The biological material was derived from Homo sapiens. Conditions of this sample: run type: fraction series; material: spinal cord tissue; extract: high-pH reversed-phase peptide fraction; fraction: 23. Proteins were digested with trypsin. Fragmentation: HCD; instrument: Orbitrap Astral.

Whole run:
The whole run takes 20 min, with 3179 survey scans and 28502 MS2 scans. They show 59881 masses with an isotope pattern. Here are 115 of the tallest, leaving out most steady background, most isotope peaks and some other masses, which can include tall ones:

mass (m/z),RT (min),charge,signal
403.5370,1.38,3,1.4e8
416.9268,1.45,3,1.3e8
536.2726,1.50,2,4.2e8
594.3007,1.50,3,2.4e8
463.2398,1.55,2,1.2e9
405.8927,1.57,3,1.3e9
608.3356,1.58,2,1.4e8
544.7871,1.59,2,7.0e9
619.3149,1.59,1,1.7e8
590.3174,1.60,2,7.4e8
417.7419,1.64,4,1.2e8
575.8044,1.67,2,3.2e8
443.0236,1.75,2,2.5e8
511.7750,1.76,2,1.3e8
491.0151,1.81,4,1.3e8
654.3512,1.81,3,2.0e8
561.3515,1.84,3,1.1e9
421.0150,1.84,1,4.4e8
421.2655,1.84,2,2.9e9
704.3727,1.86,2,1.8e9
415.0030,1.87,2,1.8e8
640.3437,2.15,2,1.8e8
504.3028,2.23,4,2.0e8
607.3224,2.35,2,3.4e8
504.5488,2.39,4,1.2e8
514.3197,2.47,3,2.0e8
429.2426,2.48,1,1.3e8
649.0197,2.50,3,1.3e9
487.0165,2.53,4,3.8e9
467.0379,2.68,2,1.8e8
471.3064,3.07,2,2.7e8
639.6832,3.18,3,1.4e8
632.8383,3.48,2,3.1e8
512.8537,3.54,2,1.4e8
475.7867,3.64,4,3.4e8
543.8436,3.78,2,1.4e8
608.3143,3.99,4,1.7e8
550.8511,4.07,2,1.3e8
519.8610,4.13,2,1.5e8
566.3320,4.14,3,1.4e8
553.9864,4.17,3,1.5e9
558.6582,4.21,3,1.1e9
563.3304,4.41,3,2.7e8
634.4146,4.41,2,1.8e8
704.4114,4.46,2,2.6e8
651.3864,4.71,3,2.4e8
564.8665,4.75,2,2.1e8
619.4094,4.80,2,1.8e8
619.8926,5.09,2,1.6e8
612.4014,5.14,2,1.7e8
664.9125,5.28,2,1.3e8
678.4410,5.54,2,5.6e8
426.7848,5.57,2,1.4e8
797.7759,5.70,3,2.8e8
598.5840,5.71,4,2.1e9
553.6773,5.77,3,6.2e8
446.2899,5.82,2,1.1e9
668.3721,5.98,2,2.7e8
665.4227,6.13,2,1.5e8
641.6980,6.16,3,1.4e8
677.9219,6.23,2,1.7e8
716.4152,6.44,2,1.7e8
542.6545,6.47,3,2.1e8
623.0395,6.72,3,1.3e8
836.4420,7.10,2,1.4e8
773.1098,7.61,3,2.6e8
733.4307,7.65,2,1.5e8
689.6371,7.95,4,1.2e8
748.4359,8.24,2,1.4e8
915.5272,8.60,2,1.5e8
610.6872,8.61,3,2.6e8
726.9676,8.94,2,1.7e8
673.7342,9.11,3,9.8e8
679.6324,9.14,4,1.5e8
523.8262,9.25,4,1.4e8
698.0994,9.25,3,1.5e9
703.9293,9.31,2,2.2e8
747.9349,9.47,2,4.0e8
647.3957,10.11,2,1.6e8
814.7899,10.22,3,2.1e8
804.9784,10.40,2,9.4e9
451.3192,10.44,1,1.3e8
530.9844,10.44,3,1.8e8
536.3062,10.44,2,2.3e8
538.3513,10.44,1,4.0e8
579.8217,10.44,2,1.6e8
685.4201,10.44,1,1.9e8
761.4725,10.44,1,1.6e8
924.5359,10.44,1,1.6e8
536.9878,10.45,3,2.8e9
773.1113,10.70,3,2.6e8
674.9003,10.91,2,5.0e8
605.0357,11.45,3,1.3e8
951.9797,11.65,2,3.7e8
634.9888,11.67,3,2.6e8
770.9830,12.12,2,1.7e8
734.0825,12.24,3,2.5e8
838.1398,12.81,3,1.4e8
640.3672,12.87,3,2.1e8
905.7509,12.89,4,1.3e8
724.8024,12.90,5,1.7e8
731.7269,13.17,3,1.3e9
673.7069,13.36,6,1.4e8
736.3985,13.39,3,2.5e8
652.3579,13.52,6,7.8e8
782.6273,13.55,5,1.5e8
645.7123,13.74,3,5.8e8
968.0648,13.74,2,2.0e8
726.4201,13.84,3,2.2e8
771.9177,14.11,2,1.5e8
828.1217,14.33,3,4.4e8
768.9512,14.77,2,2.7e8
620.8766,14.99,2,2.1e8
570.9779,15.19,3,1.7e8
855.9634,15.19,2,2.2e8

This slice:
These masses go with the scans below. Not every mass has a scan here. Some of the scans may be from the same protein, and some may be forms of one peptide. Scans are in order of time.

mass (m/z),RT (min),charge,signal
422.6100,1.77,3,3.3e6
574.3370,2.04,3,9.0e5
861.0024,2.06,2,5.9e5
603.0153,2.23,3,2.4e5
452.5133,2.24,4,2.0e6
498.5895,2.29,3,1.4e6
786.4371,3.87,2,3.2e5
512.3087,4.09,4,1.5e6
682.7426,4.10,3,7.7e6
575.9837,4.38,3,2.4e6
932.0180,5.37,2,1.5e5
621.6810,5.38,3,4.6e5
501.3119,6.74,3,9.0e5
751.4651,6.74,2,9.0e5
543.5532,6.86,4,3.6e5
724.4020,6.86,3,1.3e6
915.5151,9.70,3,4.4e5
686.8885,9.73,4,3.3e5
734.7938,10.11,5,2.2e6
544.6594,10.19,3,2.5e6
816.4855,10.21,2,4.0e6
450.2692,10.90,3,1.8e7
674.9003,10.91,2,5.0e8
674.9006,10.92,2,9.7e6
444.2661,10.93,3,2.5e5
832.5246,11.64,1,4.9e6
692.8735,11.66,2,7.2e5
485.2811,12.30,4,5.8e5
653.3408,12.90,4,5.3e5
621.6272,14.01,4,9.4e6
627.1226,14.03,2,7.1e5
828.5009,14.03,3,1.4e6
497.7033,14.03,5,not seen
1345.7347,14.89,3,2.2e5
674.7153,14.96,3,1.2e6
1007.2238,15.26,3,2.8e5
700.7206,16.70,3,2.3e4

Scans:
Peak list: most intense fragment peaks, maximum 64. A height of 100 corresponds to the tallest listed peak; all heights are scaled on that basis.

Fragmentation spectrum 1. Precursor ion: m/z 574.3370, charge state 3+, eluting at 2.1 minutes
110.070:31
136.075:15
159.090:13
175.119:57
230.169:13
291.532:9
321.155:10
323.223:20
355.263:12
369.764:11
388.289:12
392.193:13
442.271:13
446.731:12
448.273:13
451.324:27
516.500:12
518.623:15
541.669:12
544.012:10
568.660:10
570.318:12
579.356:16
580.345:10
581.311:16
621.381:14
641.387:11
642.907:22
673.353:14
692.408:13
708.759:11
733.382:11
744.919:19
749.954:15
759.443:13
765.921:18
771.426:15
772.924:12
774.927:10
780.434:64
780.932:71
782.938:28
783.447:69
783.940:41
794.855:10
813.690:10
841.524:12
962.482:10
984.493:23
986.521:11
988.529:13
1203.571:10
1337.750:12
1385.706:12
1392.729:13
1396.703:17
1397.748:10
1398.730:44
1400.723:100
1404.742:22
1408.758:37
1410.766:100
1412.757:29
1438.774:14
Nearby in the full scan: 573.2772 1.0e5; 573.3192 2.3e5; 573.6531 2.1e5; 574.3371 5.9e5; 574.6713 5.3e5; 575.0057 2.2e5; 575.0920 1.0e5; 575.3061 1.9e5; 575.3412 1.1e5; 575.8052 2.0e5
Identified fragments: 175.119 is y1+, 581.311 is y5+, 984.493 is y8+, 621.381 is b5++, 692.408 is b7++, 321.155 is y2-NH3+, 392.193 is y3-NH3+, 568.660 is precursor-NH3+++, 136.075 is Imm-Y
Match: (+304.21)-K(+304.21)FQQTAAYR
Conf.: 0.90

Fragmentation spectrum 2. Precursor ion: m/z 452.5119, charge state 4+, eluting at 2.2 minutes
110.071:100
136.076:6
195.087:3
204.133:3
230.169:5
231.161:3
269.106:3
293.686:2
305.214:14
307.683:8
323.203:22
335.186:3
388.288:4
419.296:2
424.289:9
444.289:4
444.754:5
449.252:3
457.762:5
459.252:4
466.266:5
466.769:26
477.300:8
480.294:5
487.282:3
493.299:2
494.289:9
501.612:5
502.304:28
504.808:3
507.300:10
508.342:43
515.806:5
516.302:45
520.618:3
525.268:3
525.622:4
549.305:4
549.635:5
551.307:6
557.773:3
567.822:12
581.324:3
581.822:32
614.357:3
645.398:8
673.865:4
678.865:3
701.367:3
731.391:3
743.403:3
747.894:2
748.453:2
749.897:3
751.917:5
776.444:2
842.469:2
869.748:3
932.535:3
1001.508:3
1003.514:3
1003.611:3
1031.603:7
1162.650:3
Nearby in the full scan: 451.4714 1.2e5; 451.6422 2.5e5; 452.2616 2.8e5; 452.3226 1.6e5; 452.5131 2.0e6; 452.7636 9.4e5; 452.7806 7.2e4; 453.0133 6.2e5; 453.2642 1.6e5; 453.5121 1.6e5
Identified fragments: 508.342 is y2+, 645.398 is y3+, 323.203 is y3++, 776.444 is y4+, 673.865 is y9++, 231.161 is b1++, 932.535 is b5+, 466.769 is b5++, 1031.603 is b6+, 516.302 is b6++, 1162.650 is b7+, 581.822 is b7++, 678.865 is b9++, 701.367 is b3-NH3+, 457.762 is b5-H2O++, 507.300 is b6-H2O++, 195.087 is internal-HG, 269.106 is internal-MH, 110.071 is Imm-H, 305.214 is whole tag
Match: (+304.21)-RPC(+57.02)LTVMHGK(+304.21)
Conf.: 0.95

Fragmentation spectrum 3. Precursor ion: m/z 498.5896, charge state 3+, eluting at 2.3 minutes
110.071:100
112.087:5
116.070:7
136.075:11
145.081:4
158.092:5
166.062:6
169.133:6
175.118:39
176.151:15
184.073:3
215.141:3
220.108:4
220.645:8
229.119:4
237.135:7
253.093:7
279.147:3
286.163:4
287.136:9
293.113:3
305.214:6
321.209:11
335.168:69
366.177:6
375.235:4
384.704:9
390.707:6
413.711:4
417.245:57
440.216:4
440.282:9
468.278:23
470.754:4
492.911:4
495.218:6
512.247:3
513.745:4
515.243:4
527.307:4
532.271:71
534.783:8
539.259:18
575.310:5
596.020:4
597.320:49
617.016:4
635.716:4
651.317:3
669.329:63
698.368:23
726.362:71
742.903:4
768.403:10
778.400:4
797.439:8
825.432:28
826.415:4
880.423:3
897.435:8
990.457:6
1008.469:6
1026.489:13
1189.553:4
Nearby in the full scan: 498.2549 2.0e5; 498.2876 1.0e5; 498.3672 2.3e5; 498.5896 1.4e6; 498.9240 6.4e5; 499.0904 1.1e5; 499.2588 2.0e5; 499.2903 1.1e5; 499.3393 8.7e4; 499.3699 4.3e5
Identified fragments: 175.118 is y1+, 417.245 is y3+, 532.271 is y4+, 669.329 is y5+, 335.168 is y5++, 768.403 is y6+, 384.704 is y6++, 897.435 is y7+, 1026.489 is y8+, 513.745 is y8++, 468.278 is b1+, 597.320 is b2+, 726.362 is b3+, 825.432 is b4+, 539.259 is b6++, 158.092 is y1-NH3+, 287.136 is y2-NH3+, 515.243 is y4-NH3+, 651.317 is y5-H2O+, 880.423 is y7-NH3+, 440.216 is y7-H2O++, 1008.469 is y8-H2O+, 440.282 is a1+, 698.368 is a3+, 797.439 is a4+, 492.911 is precursor-NH3+++, 229.119 is internal-EV, 237.135 is internal-VH, 253.093 is internal-HD, 366.177 is internal-EVH, 495.218 is internal-EEVH, 110.071 is Imm-H, 112.087 is Imm-R-NH3, 136.075 is Imm-Y, 305.214 is whole tag
Match: (+304.21)-YEEVHDLER
Conf.: 0.99

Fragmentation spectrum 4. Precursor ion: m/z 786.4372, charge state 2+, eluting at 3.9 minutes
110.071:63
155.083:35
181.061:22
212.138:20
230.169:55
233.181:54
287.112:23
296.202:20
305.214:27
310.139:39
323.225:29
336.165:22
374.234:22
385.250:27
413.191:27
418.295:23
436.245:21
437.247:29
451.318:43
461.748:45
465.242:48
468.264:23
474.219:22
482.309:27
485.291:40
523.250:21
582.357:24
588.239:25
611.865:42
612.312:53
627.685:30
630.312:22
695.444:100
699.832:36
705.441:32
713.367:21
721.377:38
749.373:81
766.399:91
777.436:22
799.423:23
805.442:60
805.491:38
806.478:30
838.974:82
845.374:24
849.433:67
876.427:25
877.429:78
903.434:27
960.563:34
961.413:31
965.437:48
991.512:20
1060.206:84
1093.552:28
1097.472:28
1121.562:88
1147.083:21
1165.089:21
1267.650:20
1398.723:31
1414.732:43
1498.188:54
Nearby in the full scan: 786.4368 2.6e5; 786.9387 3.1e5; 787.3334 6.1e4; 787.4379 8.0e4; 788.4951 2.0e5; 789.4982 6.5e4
Identified fragments: 451.318 is y1+, 582.357 is y2+, 695.444 is y3+, 960.563 is y5+, 465.242 is b1+, 612.312 is b2+, 749.373 is b3+, 877.429 is b4+, 1121.562 is b6+, 805.491 is y4-H2O+, 806.478 is y4-NH3+, 437.247 is a1+, 721.377 is a3+, 849.433 is a4+, 1093.552 is a6+, 777.436 is precursor-H2O++, 413.191 is internal-FHQ, 110.071 is Imm-H, 305.214 is whole tag
Match: (+304.21)-C(+57.02)FHQLMK(+304.21)
Conf.: 0.99

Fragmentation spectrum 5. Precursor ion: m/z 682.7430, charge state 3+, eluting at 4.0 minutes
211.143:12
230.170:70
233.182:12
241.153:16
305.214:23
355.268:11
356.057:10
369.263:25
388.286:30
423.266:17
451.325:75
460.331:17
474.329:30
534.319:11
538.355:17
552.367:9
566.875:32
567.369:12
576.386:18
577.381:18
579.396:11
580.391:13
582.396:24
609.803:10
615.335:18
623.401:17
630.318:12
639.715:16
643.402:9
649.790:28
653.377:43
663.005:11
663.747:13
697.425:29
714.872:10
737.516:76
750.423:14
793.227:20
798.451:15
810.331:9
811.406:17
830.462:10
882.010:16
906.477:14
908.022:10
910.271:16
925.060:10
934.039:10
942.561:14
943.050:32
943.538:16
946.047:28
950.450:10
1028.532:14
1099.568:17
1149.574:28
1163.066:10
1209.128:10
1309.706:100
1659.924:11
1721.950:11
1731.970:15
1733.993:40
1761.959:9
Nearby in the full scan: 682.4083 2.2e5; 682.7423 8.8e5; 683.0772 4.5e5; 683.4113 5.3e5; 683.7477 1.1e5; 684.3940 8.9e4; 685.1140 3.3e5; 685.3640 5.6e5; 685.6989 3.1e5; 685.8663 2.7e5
Identified fragments: 451.325 is y1+, 653.377 is y3+, 1028.532 is y8+, 1099.568 is y9+, 1309.706 is y11+, 737.516 is b1+, 369.263 is b1++, 474.329 is b3++, 538.355 is b5++, 566.875 is b6++, 697.425 is b9++, 798.451 is b11++, 305.214 is whole tag
Match: (+304.21)-K(+304.21)PIAGGGGFSDK(+304.21)
Conf.: 0.99

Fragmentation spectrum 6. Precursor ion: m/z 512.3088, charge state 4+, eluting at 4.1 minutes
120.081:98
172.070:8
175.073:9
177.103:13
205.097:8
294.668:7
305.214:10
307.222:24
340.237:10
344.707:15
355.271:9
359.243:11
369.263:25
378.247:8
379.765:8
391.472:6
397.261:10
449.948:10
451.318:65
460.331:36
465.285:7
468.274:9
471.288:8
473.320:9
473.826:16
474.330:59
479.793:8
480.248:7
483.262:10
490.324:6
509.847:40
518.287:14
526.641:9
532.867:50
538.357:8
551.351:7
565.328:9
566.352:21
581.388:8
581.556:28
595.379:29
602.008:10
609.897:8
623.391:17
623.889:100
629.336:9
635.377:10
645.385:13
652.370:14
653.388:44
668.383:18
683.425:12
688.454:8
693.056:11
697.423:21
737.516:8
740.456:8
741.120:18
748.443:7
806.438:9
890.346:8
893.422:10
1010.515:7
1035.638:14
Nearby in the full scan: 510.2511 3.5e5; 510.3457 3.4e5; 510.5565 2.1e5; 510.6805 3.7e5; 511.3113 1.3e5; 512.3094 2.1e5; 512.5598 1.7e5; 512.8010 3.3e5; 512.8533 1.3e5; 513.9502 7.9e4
Same neutral mass as scan 5, in a different charge state and at about the same time. Recurring here: scan 5's b1+, b1++, b3++, b5++, b9++ and y1+.
Identified fragments: 451.318 is y1+, 566.352 is y2+, 737.516 is b1+, 369.263 is b1++, 474.330 is b3++, 509.847 is b4++, 538.357 is b5++, 595.379 is b7++, 623.889 is b8++, 697.423 is b9++, 1010.515 is y8-H2O+, 172.070 is internal-GGG, 177.103 is internal-GF-CO, 205.097 is internal-GF, 120.081 is Imm-F, 305.214 is whole tag
Match: (+304.21)-K(+304.21)PIAGGGGFSDK(+304.21)
Conf.: 0.99

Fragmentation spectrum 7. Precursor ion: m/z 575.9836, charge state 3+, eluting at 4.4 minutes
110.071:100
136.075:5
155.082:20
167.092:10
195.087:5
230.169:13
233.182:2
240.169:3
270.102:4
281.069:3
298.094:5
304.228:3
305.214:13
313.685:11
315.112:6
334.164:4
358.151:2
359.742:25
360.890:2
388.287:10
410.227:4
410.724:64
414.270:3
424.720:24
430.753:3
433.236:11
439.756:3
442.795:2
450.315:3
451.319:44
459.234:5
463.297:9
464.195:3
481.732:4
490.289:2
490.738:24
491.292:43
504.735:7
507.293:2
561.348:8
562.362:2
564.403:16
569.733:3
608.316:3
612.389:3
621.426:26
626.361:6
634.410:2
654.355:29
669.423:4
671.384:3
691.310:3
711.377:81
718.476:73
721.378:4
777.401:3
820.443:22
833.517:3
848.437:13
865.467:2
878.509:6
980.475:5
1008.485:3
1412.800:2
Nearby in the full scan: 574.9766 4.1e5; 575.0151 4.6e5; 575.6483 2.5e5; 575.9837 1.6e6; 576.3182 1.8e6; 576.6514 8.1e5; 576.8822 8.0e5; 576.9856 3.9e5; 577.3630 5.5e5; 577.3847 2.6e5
Identified fragments: 451.319 is y1+, 564.403 is y2+, 621.426 is y3+, 718.476 is y4+, 359.742 is y4++, 878.509 is y5+, 439.756 is y5++, 491.292 is b1+, 654.355 is b2+, 711.377 is b3+, 848.437 is b4+, 424.720 is b4++, 504.735 is b5++, 463.297 is a1+, 626.361 is a2+, 820.443 is a4+, 155.082 is internal-PG, 167.092 is internal-GH-CO, 195.087 is internal-GH, 270.102 is internal-HC(+57.02)-CO, 298.094 is internal-HC(+57.02), 315.112 is internal-C(+57.02)PG, 358.151 is internal-YGH, 110.071 is Imm-H, 136.075 is Imm-Y, 305.214 is whole tag
Match: (+304.21)-WYGHC(+57.02)PGLK(+304.21)
Conf.: 0.99

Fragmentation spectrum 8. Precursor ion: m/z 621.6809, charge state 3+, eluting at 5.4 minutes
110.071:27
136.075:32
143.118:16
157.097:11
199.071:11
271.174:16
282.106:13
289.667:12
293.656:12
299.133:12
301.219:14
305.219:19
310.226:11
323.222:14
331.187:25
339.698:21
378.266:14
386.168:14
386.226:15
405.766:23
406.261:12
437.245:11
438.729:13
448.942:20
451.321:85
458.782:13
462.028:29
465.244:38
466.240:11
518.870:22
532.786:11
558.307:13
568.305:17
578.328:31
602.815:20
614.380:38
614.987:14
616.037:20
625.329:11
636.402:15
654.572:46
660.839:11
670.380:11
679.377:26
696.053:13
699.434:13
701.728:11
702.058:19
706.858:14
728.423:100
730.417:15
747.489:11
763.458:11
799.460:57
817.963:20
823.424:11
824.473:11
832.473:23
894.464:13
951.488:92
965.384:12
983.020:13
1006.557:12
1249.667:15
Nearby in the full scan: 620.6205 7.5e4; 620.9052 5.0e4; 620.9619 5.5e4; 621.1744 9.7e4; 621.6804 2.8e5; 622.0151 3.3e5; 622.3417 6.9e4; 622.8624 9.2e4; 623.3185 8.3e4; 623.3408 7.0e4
Identified fragments: 451.321 is y1+, 614.380 is y2+, 728.423 is y4+, 799.460 is y5+, 465.244 is b1+, 578.328 is b2+, 679.377 is b3+, 894.464 is b5+, 951.488 is b6+, 437.245 is a1+, 136.075 is Imm-Y
Match: (+304.21)-C(+57.02)LTQSGIAGGYK(+304.21)
Conf.: 0.99

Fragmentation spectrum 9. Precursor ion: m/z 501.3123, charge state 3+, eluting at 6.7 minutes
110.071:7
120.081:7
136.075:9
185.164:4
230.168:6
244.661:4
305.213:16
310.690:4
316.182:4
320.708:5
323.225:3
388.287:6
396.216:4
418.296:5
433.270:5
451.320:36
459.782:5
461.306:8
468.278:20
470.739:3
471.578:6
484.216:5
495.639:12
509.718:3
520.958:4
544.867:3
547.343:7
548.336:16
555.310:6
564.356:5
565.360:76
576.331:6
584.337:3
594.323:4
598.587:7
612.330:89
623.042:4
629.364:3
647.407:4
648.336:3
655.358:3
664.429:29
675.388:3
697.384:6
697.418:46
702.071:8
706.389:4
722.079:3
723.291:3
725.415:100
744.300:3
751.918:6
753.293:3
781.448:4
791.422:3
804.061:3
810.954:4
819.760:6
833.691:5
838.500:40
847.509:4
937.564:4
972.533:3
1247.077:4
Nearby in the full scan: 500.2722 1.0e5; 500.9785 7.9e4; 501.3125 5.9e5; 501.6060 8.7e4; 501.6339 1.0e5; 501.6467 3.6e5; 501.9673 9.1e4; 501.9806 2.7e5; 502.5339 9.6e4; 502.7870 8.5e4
Identified fragments: 451.320 is y1+, 565.360 is y2+, 664.429 is y3+, 468.278 is b1+, 555.310 is b2+, 612.330 is b3+, 725.415 is b4+, 838.500 is b5+, 937.564 is b6+, 548.336 is y2-NH3+, 647.407 is y3-NH3+, 594.323 is b3-H2O+, 584.337 is a3+, 697.418 is a4+, 495.639 is precursor-NH3+++, 136.075 is Imm-Y, 305.213 is whole tag
Match: (+304.21)-YSGLIVNK(+304.21)
Conf.: 0.99

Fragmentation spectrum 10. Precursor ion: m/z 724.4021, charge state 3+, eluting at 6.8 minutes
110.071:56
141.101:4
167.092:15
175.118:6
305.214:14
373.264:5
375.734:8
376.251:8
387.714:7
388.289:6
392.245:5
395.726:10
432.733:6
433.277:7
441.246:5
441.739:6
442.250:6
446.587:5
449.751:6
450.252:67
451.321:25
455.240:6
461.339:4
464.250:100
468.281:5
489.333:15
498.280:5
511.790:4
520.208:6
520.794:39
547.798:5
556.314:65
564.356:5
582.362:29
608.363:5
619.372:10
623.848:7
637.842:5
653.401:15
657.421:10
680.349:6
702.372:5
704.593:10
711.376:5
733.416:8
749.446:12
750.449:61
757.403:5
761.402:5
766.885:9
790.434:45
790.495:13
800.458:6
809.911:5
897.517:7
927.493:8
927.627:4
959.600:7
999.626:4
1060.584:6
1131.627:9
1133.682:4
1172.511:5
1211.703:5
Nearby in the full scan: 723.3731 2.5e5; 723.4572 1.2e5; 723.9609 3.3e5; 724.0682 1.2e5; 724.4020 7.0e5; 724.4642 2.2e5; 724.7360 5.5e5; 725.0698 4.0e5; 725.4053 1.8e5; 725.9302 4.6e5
Identified fragments: 451.321 is y1+, 582.362 is y2+, 653.401 is y3+, 750.449 is y4+, 375.734 is y4++, 897.517 is y5+, 1060.584 is y6+, 1131.627 is y7+, 433.277 is b1+, 619.372 is b3+, 733.416 is b4+, 790.434 is b5+, 927.493 is b6+, 464.250 is b6++, 520.794 is b7++, 556.314 is b8++, 637.842 is b9++, 711.376 is b10++, 455.240 is b6-H2O++, 511.790 is b7-H2O++, 547.798 is b8-NH3++, 702.372 is b10-H2O++, 110.071 is Imm-H, 305.214 is whole tag
Match: (+304.21)-QVSNGHIAYFPAMK(+304.21)
Conf.: 0.99

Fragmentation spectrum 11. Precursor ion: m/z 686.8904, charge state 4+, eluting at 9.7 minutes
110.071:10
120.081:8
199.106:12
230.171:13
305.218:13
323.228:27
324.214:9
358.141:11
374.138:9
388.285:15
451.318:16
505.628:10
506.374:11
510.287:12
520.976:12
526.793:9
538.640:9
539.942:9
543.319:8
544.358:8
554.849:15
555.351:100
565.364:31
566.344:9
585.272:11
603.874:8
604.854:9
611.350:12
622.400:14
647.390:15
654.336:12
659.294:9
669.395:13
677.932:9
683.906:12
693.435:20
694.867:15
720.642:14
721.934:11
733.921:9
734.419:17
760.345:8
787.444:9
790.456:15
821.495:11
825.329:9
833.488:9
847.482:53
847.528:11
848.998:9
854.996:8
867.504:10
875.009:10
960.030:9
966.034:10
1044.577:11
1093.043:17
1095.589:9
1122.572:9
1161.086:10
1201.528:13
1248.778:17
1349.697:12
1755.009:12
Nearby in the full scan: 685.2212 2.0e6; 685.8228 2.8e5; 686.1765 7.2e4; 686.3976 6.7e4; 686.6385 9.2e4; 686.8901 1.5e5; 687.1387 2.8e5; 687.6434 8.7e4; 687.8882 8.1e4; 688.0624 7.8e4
Identified fragments: 451.318 is y1+, 565.364 is y2+, 555.351 is b4++, 603.874 is b5++, 669.395 is b6++, 733.921 is b7++, 790.456 is b8++, 847.482 is b9++, 358.141 is internal-PME, 374.138 is internal-PEM(+15.99), 585.272 is internal-PMEIN
Match: (+304.21)-MQLK(+304.21)PMEINPEM(+15.99)LNK(+304.21)
Conf.: 0.99

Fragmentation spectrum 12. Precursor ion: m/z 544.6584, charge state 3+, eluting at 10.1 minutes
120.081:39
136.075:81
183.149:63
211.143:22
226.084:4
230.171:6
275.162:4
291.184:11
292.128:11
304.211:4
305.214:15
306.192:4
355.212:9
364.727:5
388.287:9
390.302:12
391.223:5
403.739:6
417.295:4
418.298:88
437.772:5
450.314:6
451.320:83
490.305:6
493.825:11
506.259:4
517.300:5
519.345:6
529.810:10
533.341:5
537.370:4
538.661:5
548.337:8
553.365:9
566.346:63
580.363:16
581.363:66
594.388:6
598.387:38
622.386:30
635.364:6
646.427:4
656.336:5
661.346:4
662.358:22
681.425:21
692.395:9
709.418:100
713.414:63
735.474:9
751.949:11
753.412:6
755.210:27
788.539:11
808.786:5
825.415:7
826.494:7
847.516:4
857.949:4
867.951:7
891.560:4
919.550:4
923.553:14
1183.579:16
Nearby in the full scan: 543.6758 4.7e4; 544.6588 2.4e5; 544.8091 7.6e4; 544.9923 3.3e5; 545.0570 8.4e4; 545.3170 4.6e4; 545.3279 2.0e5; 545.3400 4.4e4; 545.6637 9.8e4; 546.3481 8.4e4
Identified fragments: 451.320 is y1+, 566.346 is y2+, 713.414 is y3+, 826.494 is y4+, 923.553 is y5+, 418.298 is b1+, 581.363 is b2+, 709.418 is b3+, 919.550 is b5+, 548.337 is y2-H2O+, 275.162 is y2-NH3++, 517.300 is y6-H2O++, 692.395 is b3-NH3+, 390.302 is a1+, 553.365 is a2+, 681.425 is a3+, 891.560 is a5+, 538.661 is precursor-H2O+++, 183.149 is internal-PL-CO, 211.143 is internal-PL, 292.128 is internal-YQ, 120.081 is Imm-F, 136.075 is Imm-Y, 305.214 is whole tag
Match: (+304.21)-LYQPLFDK(+304.21)
Conf.: 0.99

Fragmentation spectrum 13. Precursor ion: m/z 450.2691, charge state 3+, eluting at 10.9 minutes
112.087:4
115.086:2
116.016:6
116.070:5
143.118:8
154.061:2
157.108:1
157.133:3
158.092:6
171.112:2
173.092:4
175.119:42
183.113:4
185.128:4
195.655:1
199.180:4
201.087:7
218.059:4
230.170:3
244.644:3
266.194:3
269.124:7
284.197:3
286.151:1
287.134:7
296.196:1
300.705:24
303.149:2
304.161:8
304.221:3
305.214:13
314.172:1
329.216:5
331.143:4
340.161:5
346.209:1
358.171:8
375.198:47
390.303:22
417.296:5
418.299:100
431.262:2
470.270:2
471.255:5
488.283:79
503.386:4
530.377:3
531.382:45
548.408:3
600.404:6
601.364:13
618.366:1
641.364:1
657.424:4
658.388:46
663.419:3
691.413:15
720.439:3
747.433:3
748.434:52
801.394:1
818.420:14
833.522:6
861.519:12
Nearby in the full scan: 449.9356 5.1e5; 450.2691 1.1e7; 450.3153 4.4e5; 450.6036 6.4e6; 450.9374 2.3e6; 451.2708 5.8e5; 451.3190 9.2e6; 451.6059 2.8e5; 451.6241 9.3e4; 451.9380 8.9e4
Identified fragments: 175.119 is y1+, 304.161 is y2+, 375.198 is y3+, 488.283 is y4+, 244.644 is y4++, 601.364 is y5+, 658.388 is y6+, 818.420 is y7+, 418.299 is b1+, 531.382 is b2+, 691.413 is b3+, 748.434 is b4+, 861.519 is b5+, 157.108 is y1-H2O+, 158.092 is y1-NH3+, 286.151 is y2-H2O+, 287.134 is y2-NH3+, 358.171 is y3-NH3+, 470.270 is y4-H2O+, 471.255 is y4-NH3+, 641.364 is y6-NH3+, 801.394 is y7-NH3+, 390.303 is a1+, 503.386 is a2+, 663.419 is a3+, 720.439 is a4+, 833.522 is a5+, 143.118 is internal-GL-CO, 157.133 is internal-LA-CO, 171.112 is internal-GL, 173.092 is internal-AE-CO, 185.128 is internal-LA, 201.087 is internal-AE, 218.059 is internal-C(+57.02)G, 284.197 is internal-GLL, 314.172 is internal-LAE, 331.143 is internal-LC(+57.02)G, 112.087 is Imm-R-NH3, 305.214 is whole tag
Match: (+304.21)-LLC(+57.02)GLLAER
Conf.: 0.99

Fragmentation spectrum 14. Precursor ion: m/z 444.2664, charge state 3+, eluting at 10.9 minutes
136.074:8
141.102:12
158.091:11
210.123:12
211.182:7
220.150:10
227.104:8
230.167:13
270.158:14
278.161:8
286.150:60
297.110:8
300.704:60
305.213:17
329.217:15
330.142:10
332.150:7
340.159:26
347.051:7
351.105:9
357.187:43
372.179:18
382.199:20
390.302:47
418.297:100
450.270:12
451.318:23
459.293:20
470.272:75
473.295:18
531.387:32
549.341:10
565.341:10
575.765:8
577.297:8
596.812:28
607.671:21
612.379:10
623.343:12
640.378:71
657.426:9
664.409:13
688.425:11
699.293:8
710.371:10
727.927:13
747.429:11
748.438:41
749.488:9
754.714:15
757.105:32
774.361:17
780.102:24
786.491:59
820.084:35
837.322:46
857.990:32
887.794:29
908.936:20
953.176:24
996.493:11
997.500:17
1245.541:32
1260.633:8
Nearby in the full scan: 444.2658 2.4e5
Relative to scan 13, the neutral mass is about 18.01 Da lighter. Recurring here: scan 13's b1+, b2+ and b4+. Shifted by that mass: that scan's y2+ to 286.150, y3+ to 357.187, y4+ to 470.272, y6+ to 640.378.
Identified fragments: 286.150 is y2+, 357.187 is y3+, 470.272 is y4+, 640.378 is y6+, 418.297 is b1+, 531.387 is b2+, 748.438 is b4+, 158.091 is y1-NH3+, 340.159 is y3-NH3+, 565.341 is y5-H2O+, 623.343 is y6-NH3+, 390.302 is a1+, 305.213 is whole tag
Match: (+304.21)-LLC(+57.02)GLLAE(-18.01)R
Conf.: 0.90

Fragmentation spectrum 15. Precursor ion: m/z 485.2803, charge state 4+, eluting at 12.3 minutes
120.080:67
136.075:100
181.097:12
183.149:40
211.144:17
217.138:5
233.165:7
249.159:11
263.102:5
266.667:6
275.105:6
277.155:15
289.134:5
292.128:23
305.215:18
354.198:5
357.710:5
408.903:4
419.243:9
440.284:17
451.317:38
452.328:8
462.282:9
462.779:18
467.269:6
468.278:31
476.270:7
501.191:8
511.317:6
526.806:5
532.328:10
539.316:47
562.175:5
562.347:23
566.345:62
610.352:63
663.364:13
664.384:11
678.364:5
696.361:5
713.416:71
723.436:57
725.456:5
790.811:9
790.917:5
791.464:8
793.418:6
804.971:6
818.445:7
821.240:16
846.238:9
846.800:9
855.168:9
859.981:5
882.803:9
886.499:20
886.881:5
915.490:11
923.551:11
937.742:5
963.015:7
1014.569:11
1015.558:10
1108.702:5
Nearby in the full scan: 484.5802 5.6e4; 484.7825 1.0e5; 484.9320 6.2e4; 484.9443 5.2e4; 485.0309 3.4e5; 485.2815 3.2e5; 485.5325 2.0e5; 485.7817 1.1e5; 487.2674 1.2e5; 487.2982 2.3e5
Identified fragments: 451.317 is y1+, 566.345 is y2+, 713.416 is y3+, 923.551 is y5+, 462.282 is y5++, 664.384 is y8++, 468.278 is b1+, 539.316 is b2+, 610.352 is b3+, 723.436 is b4+, 886.499 is b5+, 440.284 is a1+, 511.317 is a2+, 183.149 is internal-PL-CO, 211.144 is internal-PL, 249.159 is internal-LY-CO, 263.102 is internal-FD, 277.155 is internal-LY, 292.128 is internal-YQ, 120.080 is Imm-F, 136.075 is Imm-Y, 305.215 is whole tag
Match: (+304.21)-YAALYQPLFDK(+304.21) isolated at M+1
Conf.: 0.99

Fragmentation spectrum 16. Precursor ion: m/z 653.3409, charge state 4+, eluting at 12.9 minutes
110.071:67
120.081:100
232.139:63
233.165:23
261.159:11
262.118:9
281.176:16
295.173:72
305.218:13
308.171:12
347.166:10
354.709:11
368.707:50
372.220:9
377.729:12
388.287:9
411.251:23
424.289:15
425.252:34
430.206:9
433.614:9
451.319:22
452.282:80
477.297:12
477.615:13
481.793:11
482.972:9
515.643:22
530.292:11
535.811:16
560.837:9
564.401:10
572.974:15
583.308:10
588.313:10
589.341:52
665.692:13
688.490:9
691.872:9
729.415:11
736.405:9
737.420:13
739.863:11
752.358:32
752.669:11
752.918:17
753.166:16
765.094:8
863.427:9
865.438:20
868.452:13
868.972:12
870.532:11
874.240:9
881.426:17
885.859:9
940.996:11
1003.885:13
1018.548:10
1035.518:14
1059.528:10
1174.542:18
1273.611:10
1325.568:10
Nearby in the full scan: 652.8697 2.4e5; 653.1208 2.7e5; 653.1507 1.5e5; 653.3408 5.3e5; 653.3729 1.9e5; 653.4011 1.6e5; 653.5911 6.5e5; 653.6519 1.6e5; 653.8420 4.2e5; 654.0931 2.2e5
Identified fragments: 232.139 is y2+, 347.166 is y3+, 752.358 is y6+, 865.438 is y7+, 1059.528 is y9+, 1174.542 is y10+, 1273.611 is y11+, 881.426 is y15++, 452.282 is b1+, 589.341 is b2+, 295.173 is b2++, 736.405 is b3+, 368.707 is b3++, 425.252 is b4++, 481.793 is b5++, 424.289 is a1+, 233.165 is internal-FI-CO, 261.159 is internal-FI, 262.118 is internal-FN, 308.171 is internal-GHL, 110.071 is Imm-H, 120.081 is Imm-F
Match: (+304.21)-FHFILFNNVDGHLYELDGR
Conf.: 0.99

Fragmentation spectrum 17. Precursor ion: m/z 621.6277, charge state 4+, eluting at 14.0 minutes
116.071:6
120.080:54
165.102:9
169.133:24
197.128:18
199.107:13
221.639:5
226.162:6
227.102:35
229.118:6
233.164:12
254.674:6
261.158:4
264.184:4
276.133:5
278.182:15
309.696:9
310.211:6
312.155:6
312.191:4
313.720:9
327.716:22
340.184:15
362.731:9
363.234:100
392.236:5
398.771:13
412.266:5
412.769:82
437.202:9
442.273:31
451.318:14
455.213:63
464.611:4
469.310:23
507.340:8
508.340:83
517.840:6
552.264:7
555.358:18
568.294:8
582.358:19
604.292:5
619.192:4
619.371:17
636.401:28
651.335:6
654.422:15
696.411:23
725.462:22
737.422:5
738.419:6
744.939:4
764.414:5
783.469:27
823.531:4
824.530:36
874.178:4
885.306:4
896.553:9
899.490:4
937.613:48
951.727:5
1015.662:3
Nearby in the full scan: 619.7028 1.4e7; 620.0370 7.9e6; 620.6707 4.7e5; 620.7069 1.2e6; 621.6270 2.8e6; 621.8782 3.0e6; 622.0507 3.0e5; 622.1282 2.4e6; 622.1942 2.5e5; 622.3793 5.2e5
Identified fragments: 451.318 is y1+, 226.162 is y1++, 508.340 is y2+, 254.674 is y2++, 636.401 is y3+, 783.469 is y4+, 392.236 is y4++, 896.553 is y5+, 442.273 is b1+, 221.639 is b1++, 555.358 is b2+, 278.182 is b2++, 654.422 is b3+, 327.716 is b3++, 725.462 is b4+, 363.234 is b4++, 824.530 is b5+, 412.769 is b5++, 937.613 is b6+, 469.310 is b6++, 517.840 is b7++, 582.358 is b8++, 696.411 is b10++, 744.939 is b11++, 619.371 is y3-NH3+, 169.133 is internal-PV-CO, 197.128 is internal-PV, 199.107 is internal-PE-CO, 227.102 is internal-PE, 229.118 is internal-ID, 233.164 is internal-LF-CO, 261.158 is internal-LF, 276.133 is internal-FQ, 310.211 is internal-VLP, 312.155 is internal-DPV, 340.184 is internal-LPE, 455.213 is internal-PEID, 552.264 is internal-PEIDP, 651.335 is internal-PEIDPV, 120.080 is Imm-F
Match: (+304.21)-HIVAVLPEIDPVLFQGK(+304.21)
Conf.: 0.99

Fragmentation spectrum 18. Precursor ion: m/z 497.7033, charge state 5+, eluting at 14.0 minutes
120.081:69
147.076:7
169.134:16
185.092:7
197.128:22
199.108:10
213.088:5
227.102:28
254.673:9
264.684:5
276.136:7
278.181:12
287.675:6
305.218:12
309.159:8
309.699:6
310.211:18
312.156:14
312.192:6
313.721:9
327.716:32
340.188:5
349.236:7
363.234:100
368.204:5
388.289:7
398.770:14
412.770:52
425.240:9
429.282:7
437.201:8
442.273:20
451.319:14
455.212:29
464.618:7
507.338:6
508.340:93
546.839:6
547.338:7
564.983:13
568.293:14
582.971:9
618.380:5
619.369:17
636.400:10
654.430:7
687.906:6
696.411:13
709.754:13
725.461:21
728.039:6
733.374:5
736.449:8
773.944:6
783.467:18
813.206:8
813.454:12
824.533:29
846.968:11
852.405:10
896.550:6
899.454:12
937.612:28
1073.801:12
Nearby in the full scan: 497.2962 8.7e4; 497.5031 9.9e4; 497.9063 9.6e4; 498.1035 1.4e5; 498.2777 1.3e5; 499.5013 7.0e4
Identified fragments: 451.319 is y1+, 508.340 is y2+, 254.673 is y2++, 636.400 is y3+, 783.467 is y4+, 896.550 is y5+, 546.839 is y7++, 773.944 is y11++, 442.273 is b1+, 278.181 is b2++, 654.430 is b3+, 327.716 is b3++, 725.461 is b4+, 363.234 is b4++, 824.533 is b5+, 412.770 is b5++, 937.612 is b6+, 696.411 is b10++, 619.369 is y3-NH3+, 169.134 is internal-PV-CO, 185.092 is internal-DP-CO, 197.128 is internal-PV, 199.108 is internal-PE-CO, 213.088 is internal-DP, 227.102 is internal-PE, 276.136 is internal-FQ, 310.211 is internal-VLP, 312.156 is internal-DPV, 340.188 is internal-LPE, 425.240 is internal-IDPV, 455.212 is internal-PEID, 120.081 is Imm-F, 547.338 is y7++ iso1
Match: (+304.21)-HIVAVLPEIDPVLFQGK(+304.21) isolated at M+1
Conf.: 0.99

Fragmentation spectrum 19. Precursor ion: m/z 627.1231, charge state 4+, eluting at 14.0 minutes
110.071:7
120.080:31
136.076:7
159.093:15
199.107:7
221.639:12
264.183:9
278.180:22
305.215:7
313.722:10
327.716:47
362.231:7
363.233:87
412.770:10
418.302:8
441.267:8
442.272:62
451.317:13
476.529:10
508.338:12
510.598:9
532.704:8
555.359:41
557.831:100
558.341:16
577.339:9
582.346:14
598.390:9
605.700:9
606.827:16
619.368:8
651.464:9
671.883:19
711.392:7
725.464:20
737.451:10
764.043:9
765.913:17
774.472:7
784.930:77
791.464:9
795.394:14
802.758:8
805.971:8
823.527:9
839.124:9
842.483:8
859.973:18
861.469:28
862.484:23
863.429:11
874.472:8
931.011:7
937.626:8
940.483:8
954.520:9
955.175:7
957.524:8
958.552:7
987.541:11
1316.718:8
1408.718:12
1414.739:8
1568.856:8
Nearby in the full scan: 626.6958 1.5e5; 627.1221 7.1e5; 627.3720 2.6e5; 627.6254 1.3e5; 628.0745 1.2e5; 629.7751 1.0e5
Against scan 17, this peptide measures about 21.98 Da heavier. Shared peaks include that scan's b2+, b2++, b3++, b4+, b4++, b5++, y1+ and y2+.
Identified fragments: 451.317 is y1+, 508.338 is y2+, 671.883 is y9++, 1568.856 is y11+, 784.930 is y11++, 442.272 is b1+, 221.639 is b1++, 555.359 is b2+, 278.180 is b2++, 327.716 is b3++, 725.464 is b4+, 363.233 is b4++, 412.770 is b5++, 619.368 is y3-NH3+, 606.827 is y8-NH3++, 110.071 is Imm-H, 120.080 is Imm-F, 305.215 is whole tag
Match: (+304.21)-HIVAVLPEIDPVLFQGK(+304.21) plus a sodium ion in place of a proton (+21.982 Da), site not determined
Conf.: 0.90

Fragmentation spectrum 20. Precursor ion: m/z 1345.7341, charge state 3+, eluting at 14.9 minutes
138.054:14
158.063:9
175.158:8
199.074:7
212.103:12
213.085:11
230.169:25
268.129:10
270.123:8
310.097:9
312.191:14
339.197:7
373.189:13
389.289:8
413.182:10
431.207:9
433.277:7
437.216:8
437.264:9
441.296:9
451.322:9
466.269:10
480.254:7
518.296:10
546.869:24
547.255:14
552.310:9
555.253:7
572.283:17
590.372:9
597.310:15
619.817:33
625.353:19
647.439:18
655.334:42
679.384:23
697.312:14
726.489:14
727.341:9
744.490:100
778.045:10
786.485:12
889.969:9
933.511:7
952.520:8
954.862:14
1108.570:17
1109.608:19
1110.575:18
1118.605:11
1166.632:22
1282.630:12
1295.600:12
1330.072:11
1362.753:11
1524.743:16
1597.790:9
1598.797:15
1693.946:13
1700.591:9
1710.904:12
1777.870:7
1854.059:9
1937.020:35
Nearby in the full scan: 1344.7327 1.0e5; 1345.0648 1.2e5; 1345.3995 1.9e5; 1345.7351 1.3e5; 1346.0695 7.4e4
Identified fragments: 451.322 is y1+, 647.439 is y3+, 744.490 is y4+, 1362.753 is y20++, 679.384 is b4+, 1108.570 is b8+, 1597.790 is b13+, 1710.904 is b14+, 552.310 is a3+, 1598.797 is b13+ iso1
Match: (+304.21)-GSMVGPFQEAAFALPVSGMDK(+304.21)PVFTDPPVK(+304.21) isolated at M+3
Conf.: 0.90

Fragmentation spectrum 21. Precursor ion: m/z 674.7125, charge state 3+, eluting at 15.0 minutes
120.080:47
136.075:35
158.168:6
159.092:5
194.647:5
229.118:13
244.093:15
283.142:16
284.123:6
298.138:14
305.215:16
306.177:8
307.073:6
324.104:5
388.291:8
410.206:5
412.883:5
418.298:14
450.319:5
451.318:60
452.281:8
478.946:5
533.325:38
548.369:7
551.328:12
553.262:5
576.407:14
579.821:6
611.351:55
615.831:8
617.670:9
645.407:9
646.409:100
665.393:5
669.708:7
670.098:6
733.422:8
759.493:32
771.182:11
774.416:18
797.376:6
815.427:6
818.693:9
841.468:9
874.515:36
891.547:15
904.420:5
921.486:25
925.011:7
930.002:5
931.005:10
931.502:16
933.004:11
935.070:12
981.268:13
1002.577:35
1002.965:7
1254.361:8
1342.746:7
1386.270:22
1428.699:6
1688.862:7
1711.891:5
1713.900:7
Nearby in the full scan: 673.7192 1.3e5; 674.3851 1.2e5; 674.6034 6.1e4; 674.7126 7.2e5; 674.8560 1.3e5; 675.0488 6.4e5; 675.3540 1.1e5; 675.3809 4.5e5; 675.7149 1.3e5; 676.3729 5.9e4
Identified fragments: 451.318 is y1+, 611.351 is y2+, 306.177 is y2++, 774.416 is y3+, 921.486 is y4+, 418.298 is b1+, 533.325 is b2+, 646.409 is b3+, 759.493 is b4+, 874.515 is b5+, 1002.577 is b6+, 229.118 is internal-DL, 244.093 is internal-DQ, 410.206 is internal-VFY, 120.080 is Imm-F, 136.075 is Imm-Y, 305.215 is whole tag
Match: (+304.21)-LDLLDQVFYC(+57.02)K(+304.21)
Conf.: 0.99

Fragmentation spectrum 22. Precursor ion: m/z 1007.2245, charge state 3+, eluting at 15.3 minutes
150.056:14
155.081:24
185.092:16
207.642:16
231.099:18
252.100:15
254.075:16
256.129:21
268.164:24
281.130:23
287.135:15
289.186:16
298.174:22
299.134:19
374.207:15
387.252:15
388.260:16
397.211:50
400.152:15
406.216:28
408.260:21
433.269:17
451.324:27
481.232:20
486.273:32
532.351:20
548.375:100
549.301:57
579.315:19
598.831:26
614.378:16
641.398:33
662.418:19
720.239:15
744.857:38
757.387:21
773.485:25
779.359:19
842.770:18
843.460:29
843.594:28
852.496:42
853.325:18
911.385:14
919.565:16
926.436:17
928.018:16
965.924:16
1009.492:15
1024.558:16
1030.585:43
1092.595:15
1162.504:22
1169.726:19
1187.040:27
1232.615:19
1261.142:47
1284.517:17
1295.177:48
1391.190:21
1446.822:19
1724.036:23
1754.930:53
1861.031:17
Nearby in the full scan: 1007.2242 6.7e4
Identified fragments: 451.324 is y1+, 548.375 is y2+, 1446.822 is y9+, 773.485 is b4+, 1030.585 is b6+
Match: (+304.21)-NQLIEQFPGIEPWLNQIM(+15.99)PK(+304.21)
Conf.: 0.90

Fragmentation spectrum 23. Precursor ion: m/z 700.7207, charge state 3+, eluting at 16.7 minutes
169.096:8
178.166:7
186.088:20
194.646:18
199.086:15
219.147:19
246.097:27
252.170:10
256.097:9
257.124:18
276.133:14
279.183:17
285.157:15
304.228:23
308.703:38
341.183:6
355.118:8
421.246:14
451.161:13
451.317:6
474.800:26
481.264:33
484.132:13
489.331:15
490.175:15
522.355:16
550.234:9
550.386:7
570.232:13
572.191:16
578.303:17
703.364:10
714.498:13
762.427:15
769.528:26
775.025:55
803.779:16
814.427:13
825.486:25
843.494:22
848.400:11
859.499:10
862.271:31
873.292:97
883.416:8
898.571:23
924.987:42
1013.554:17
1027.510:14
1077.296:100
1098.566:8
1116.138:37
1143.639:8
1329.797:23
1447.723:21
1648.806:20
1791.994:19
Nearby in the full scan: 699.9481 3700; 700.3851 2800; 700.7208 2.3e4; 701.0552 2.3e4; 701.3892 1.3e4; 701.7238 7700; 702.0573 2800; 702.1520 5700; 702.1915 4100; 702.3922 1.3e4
Identified fragments: 451.317 is y1+, 550.386 is y2+, 825.486 is y13++, 451.161 is b3+, 550.234 is b4+, 848.400 is b7+
Match: (+42.01)-MNYVGQLAGQVFVTVK(+304.21)
Conf.: 0.45

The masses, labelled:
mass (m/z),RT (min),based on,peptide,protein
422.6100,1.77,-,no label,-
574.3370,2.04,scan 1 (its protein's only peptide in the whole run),(+304.21)-K(+304.21)FQQTAAYR,LZTFL1 (rests on one peptide)
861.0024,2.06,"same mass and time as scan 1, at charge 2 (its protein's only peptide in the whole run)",(+304.21)-K(+304.21)FQQTAAYR,LZTFL1 (rests on one peptide)
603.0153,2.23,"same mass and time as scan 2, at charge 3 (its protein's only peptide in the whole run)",(+304.21)-RPC(+57.02)LTVMHGK(+304.21),STXBP5 (rests on one peptide)
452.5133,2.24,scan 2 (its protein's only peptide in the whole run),(+304.21)-RPC(+57.02)LTVMHGK(+304.21),STXBP5 (rests on one peptide)
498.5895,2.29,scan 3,(+304.21)-YEEVHDLER,NAP1L4 (or a close relative)
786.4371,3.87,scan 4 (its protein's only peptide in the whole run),(+304.21)-C(+57.02)FHQLMK(+304.21),DTYMK (rests on one peptide)
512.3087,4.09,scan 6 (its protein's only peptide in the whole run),(+304.21)-K(+304.21)PIAGGGGFSDK(+304.21),CD99L2 (or a close relative) (rests on one peptide)
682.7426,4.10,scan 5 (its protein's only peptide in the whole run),(+304.21)-K(+304.21)PIAGGGGFSDK(+304.21),CD99L2 (or a close relative) (rests on one peptide)
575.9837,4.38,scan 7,(+304.21)-WYGHC(+57.02)PGLK(+304.21),PDHB
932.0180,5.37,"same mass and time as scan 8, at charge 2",(+304.21)-C(+57.02)LTQSGIAGGYK(+304.21),SRI
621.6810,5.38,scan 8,(+304.21)-C(+57.02)LTQSGIAGGYK(+304.21),SRI
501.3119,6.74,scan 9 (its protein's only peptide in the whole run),(+304.21)-YSGLIVNK(+304.21),DPP9 (rests on one peptide)
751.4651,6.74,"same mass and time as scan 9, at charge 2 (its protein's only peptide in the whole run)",(+304.21)-YSGLIVNK(+304.21),DPP9 (rests on one peptide)
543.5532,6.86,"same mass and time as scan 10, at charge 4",(+304.21)-QVSNGHIAYFPAMK(+304.21),NCKAP1
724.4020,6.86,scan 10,(+304.21)-QVSNGHIAYFPAMK(+304.21),NCKAP1
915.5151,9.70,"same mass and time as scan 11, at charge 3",(+304.21)-MQLK(+304.21)PMEINPEM(+15.99)LNK(+304.21),UCHL1
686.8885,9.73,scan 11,(+304.21)-MQLK(+304.21)PMEINPEM(+15.99)LNK(+304.21),UCHL1
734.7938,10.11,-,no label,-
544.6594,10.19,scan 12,(+304.21)-LYQPLFDK(+304.21),NAP1L4 (or a close relative)
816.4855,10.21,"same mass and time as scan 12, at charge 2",(+304.21)-LYQPLFDK(+304.21),NAP1L4 (or a close relative)
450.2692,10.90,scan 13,(+304.21)-LLC(+57.02)GLLAER,MIF
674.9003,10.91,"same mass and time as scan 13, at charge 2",(+304.21)-LLC(+57.02)GLLAER,MIF
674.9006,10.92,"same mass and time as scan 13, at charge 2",(+304.21)-LLC(+57.02)GLLAER,MIF
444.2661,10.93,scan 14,(+304.21)-LLC(+57.02)GLLAE(-18.01)R,MIF
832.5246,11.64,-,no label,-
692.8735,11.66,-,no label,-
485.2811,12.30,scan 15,(+304.21)-YAALYQPLFDK(+304.21) isolated at M+1,NAP1L4
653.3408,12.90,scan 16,(+304.21)-FHFILFNNVDGHLYELDGR,UCHL1
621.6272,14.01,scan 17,(+304.21)-HIVAVLPEIDPVLFQGK(+304.21),NAGK
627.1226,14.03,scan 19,(+304.21)-HIVAVLPEIDPVLFQGK(+304.21) with a sodium ion in place of a proton (+21.982 Da); the site is not settled,NAGK
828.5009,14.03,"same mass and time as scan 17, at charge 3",(+304.21)-HIVAVLPEIDPVLFQGK(+304.21),NAGK
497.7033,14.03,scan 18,(+304.21)-HIVAVLPEIDPVLFQGK(+304.21) isolated at M+1,NAGK
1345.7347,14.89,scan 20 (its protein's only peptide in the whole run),(+304.21)-GSMVGPFQEAAFALPVSGMDK(+304.21)PVFTDPPVK(+304.21) isolated at M+3,PIN4 (rests on one peptide)
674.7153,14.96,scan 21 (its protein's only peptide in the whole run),(+304.21)-LDLLDQVFYC(+57.02)K(+304.21),FGD4 (rests on one peptide)
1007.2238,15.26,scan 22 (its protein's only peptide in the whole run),(+304.21)-NQLIEQFPGIEPWLNQIM(+15.99)PK(+304.21),MCTS1 (rests on one peptide)
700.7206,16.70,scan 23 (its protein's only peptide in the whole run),(+42.01)-MNYVGQLAGQVFVTVK(+304.21) (only a guess),"LPIN1, if the peptide is right (rests on one peptide)"

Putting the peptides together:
- Scans 3, 12 and 15: 3 peptides of Nucleosome assembly protein 1-like 4 (NAP1L4, Q99733). These scans cover residues 85-93 and 95-105 of its 375 residues. 2 of the peptides could also come from a close relative.
- Scans 11 and 16: 2 peptides of Ubiquitin carboxyl-terminal hydrolase isozyme L1 (UCHL1, P09936). These scans cover residues 1-15 and 160-178 of its 223 residues.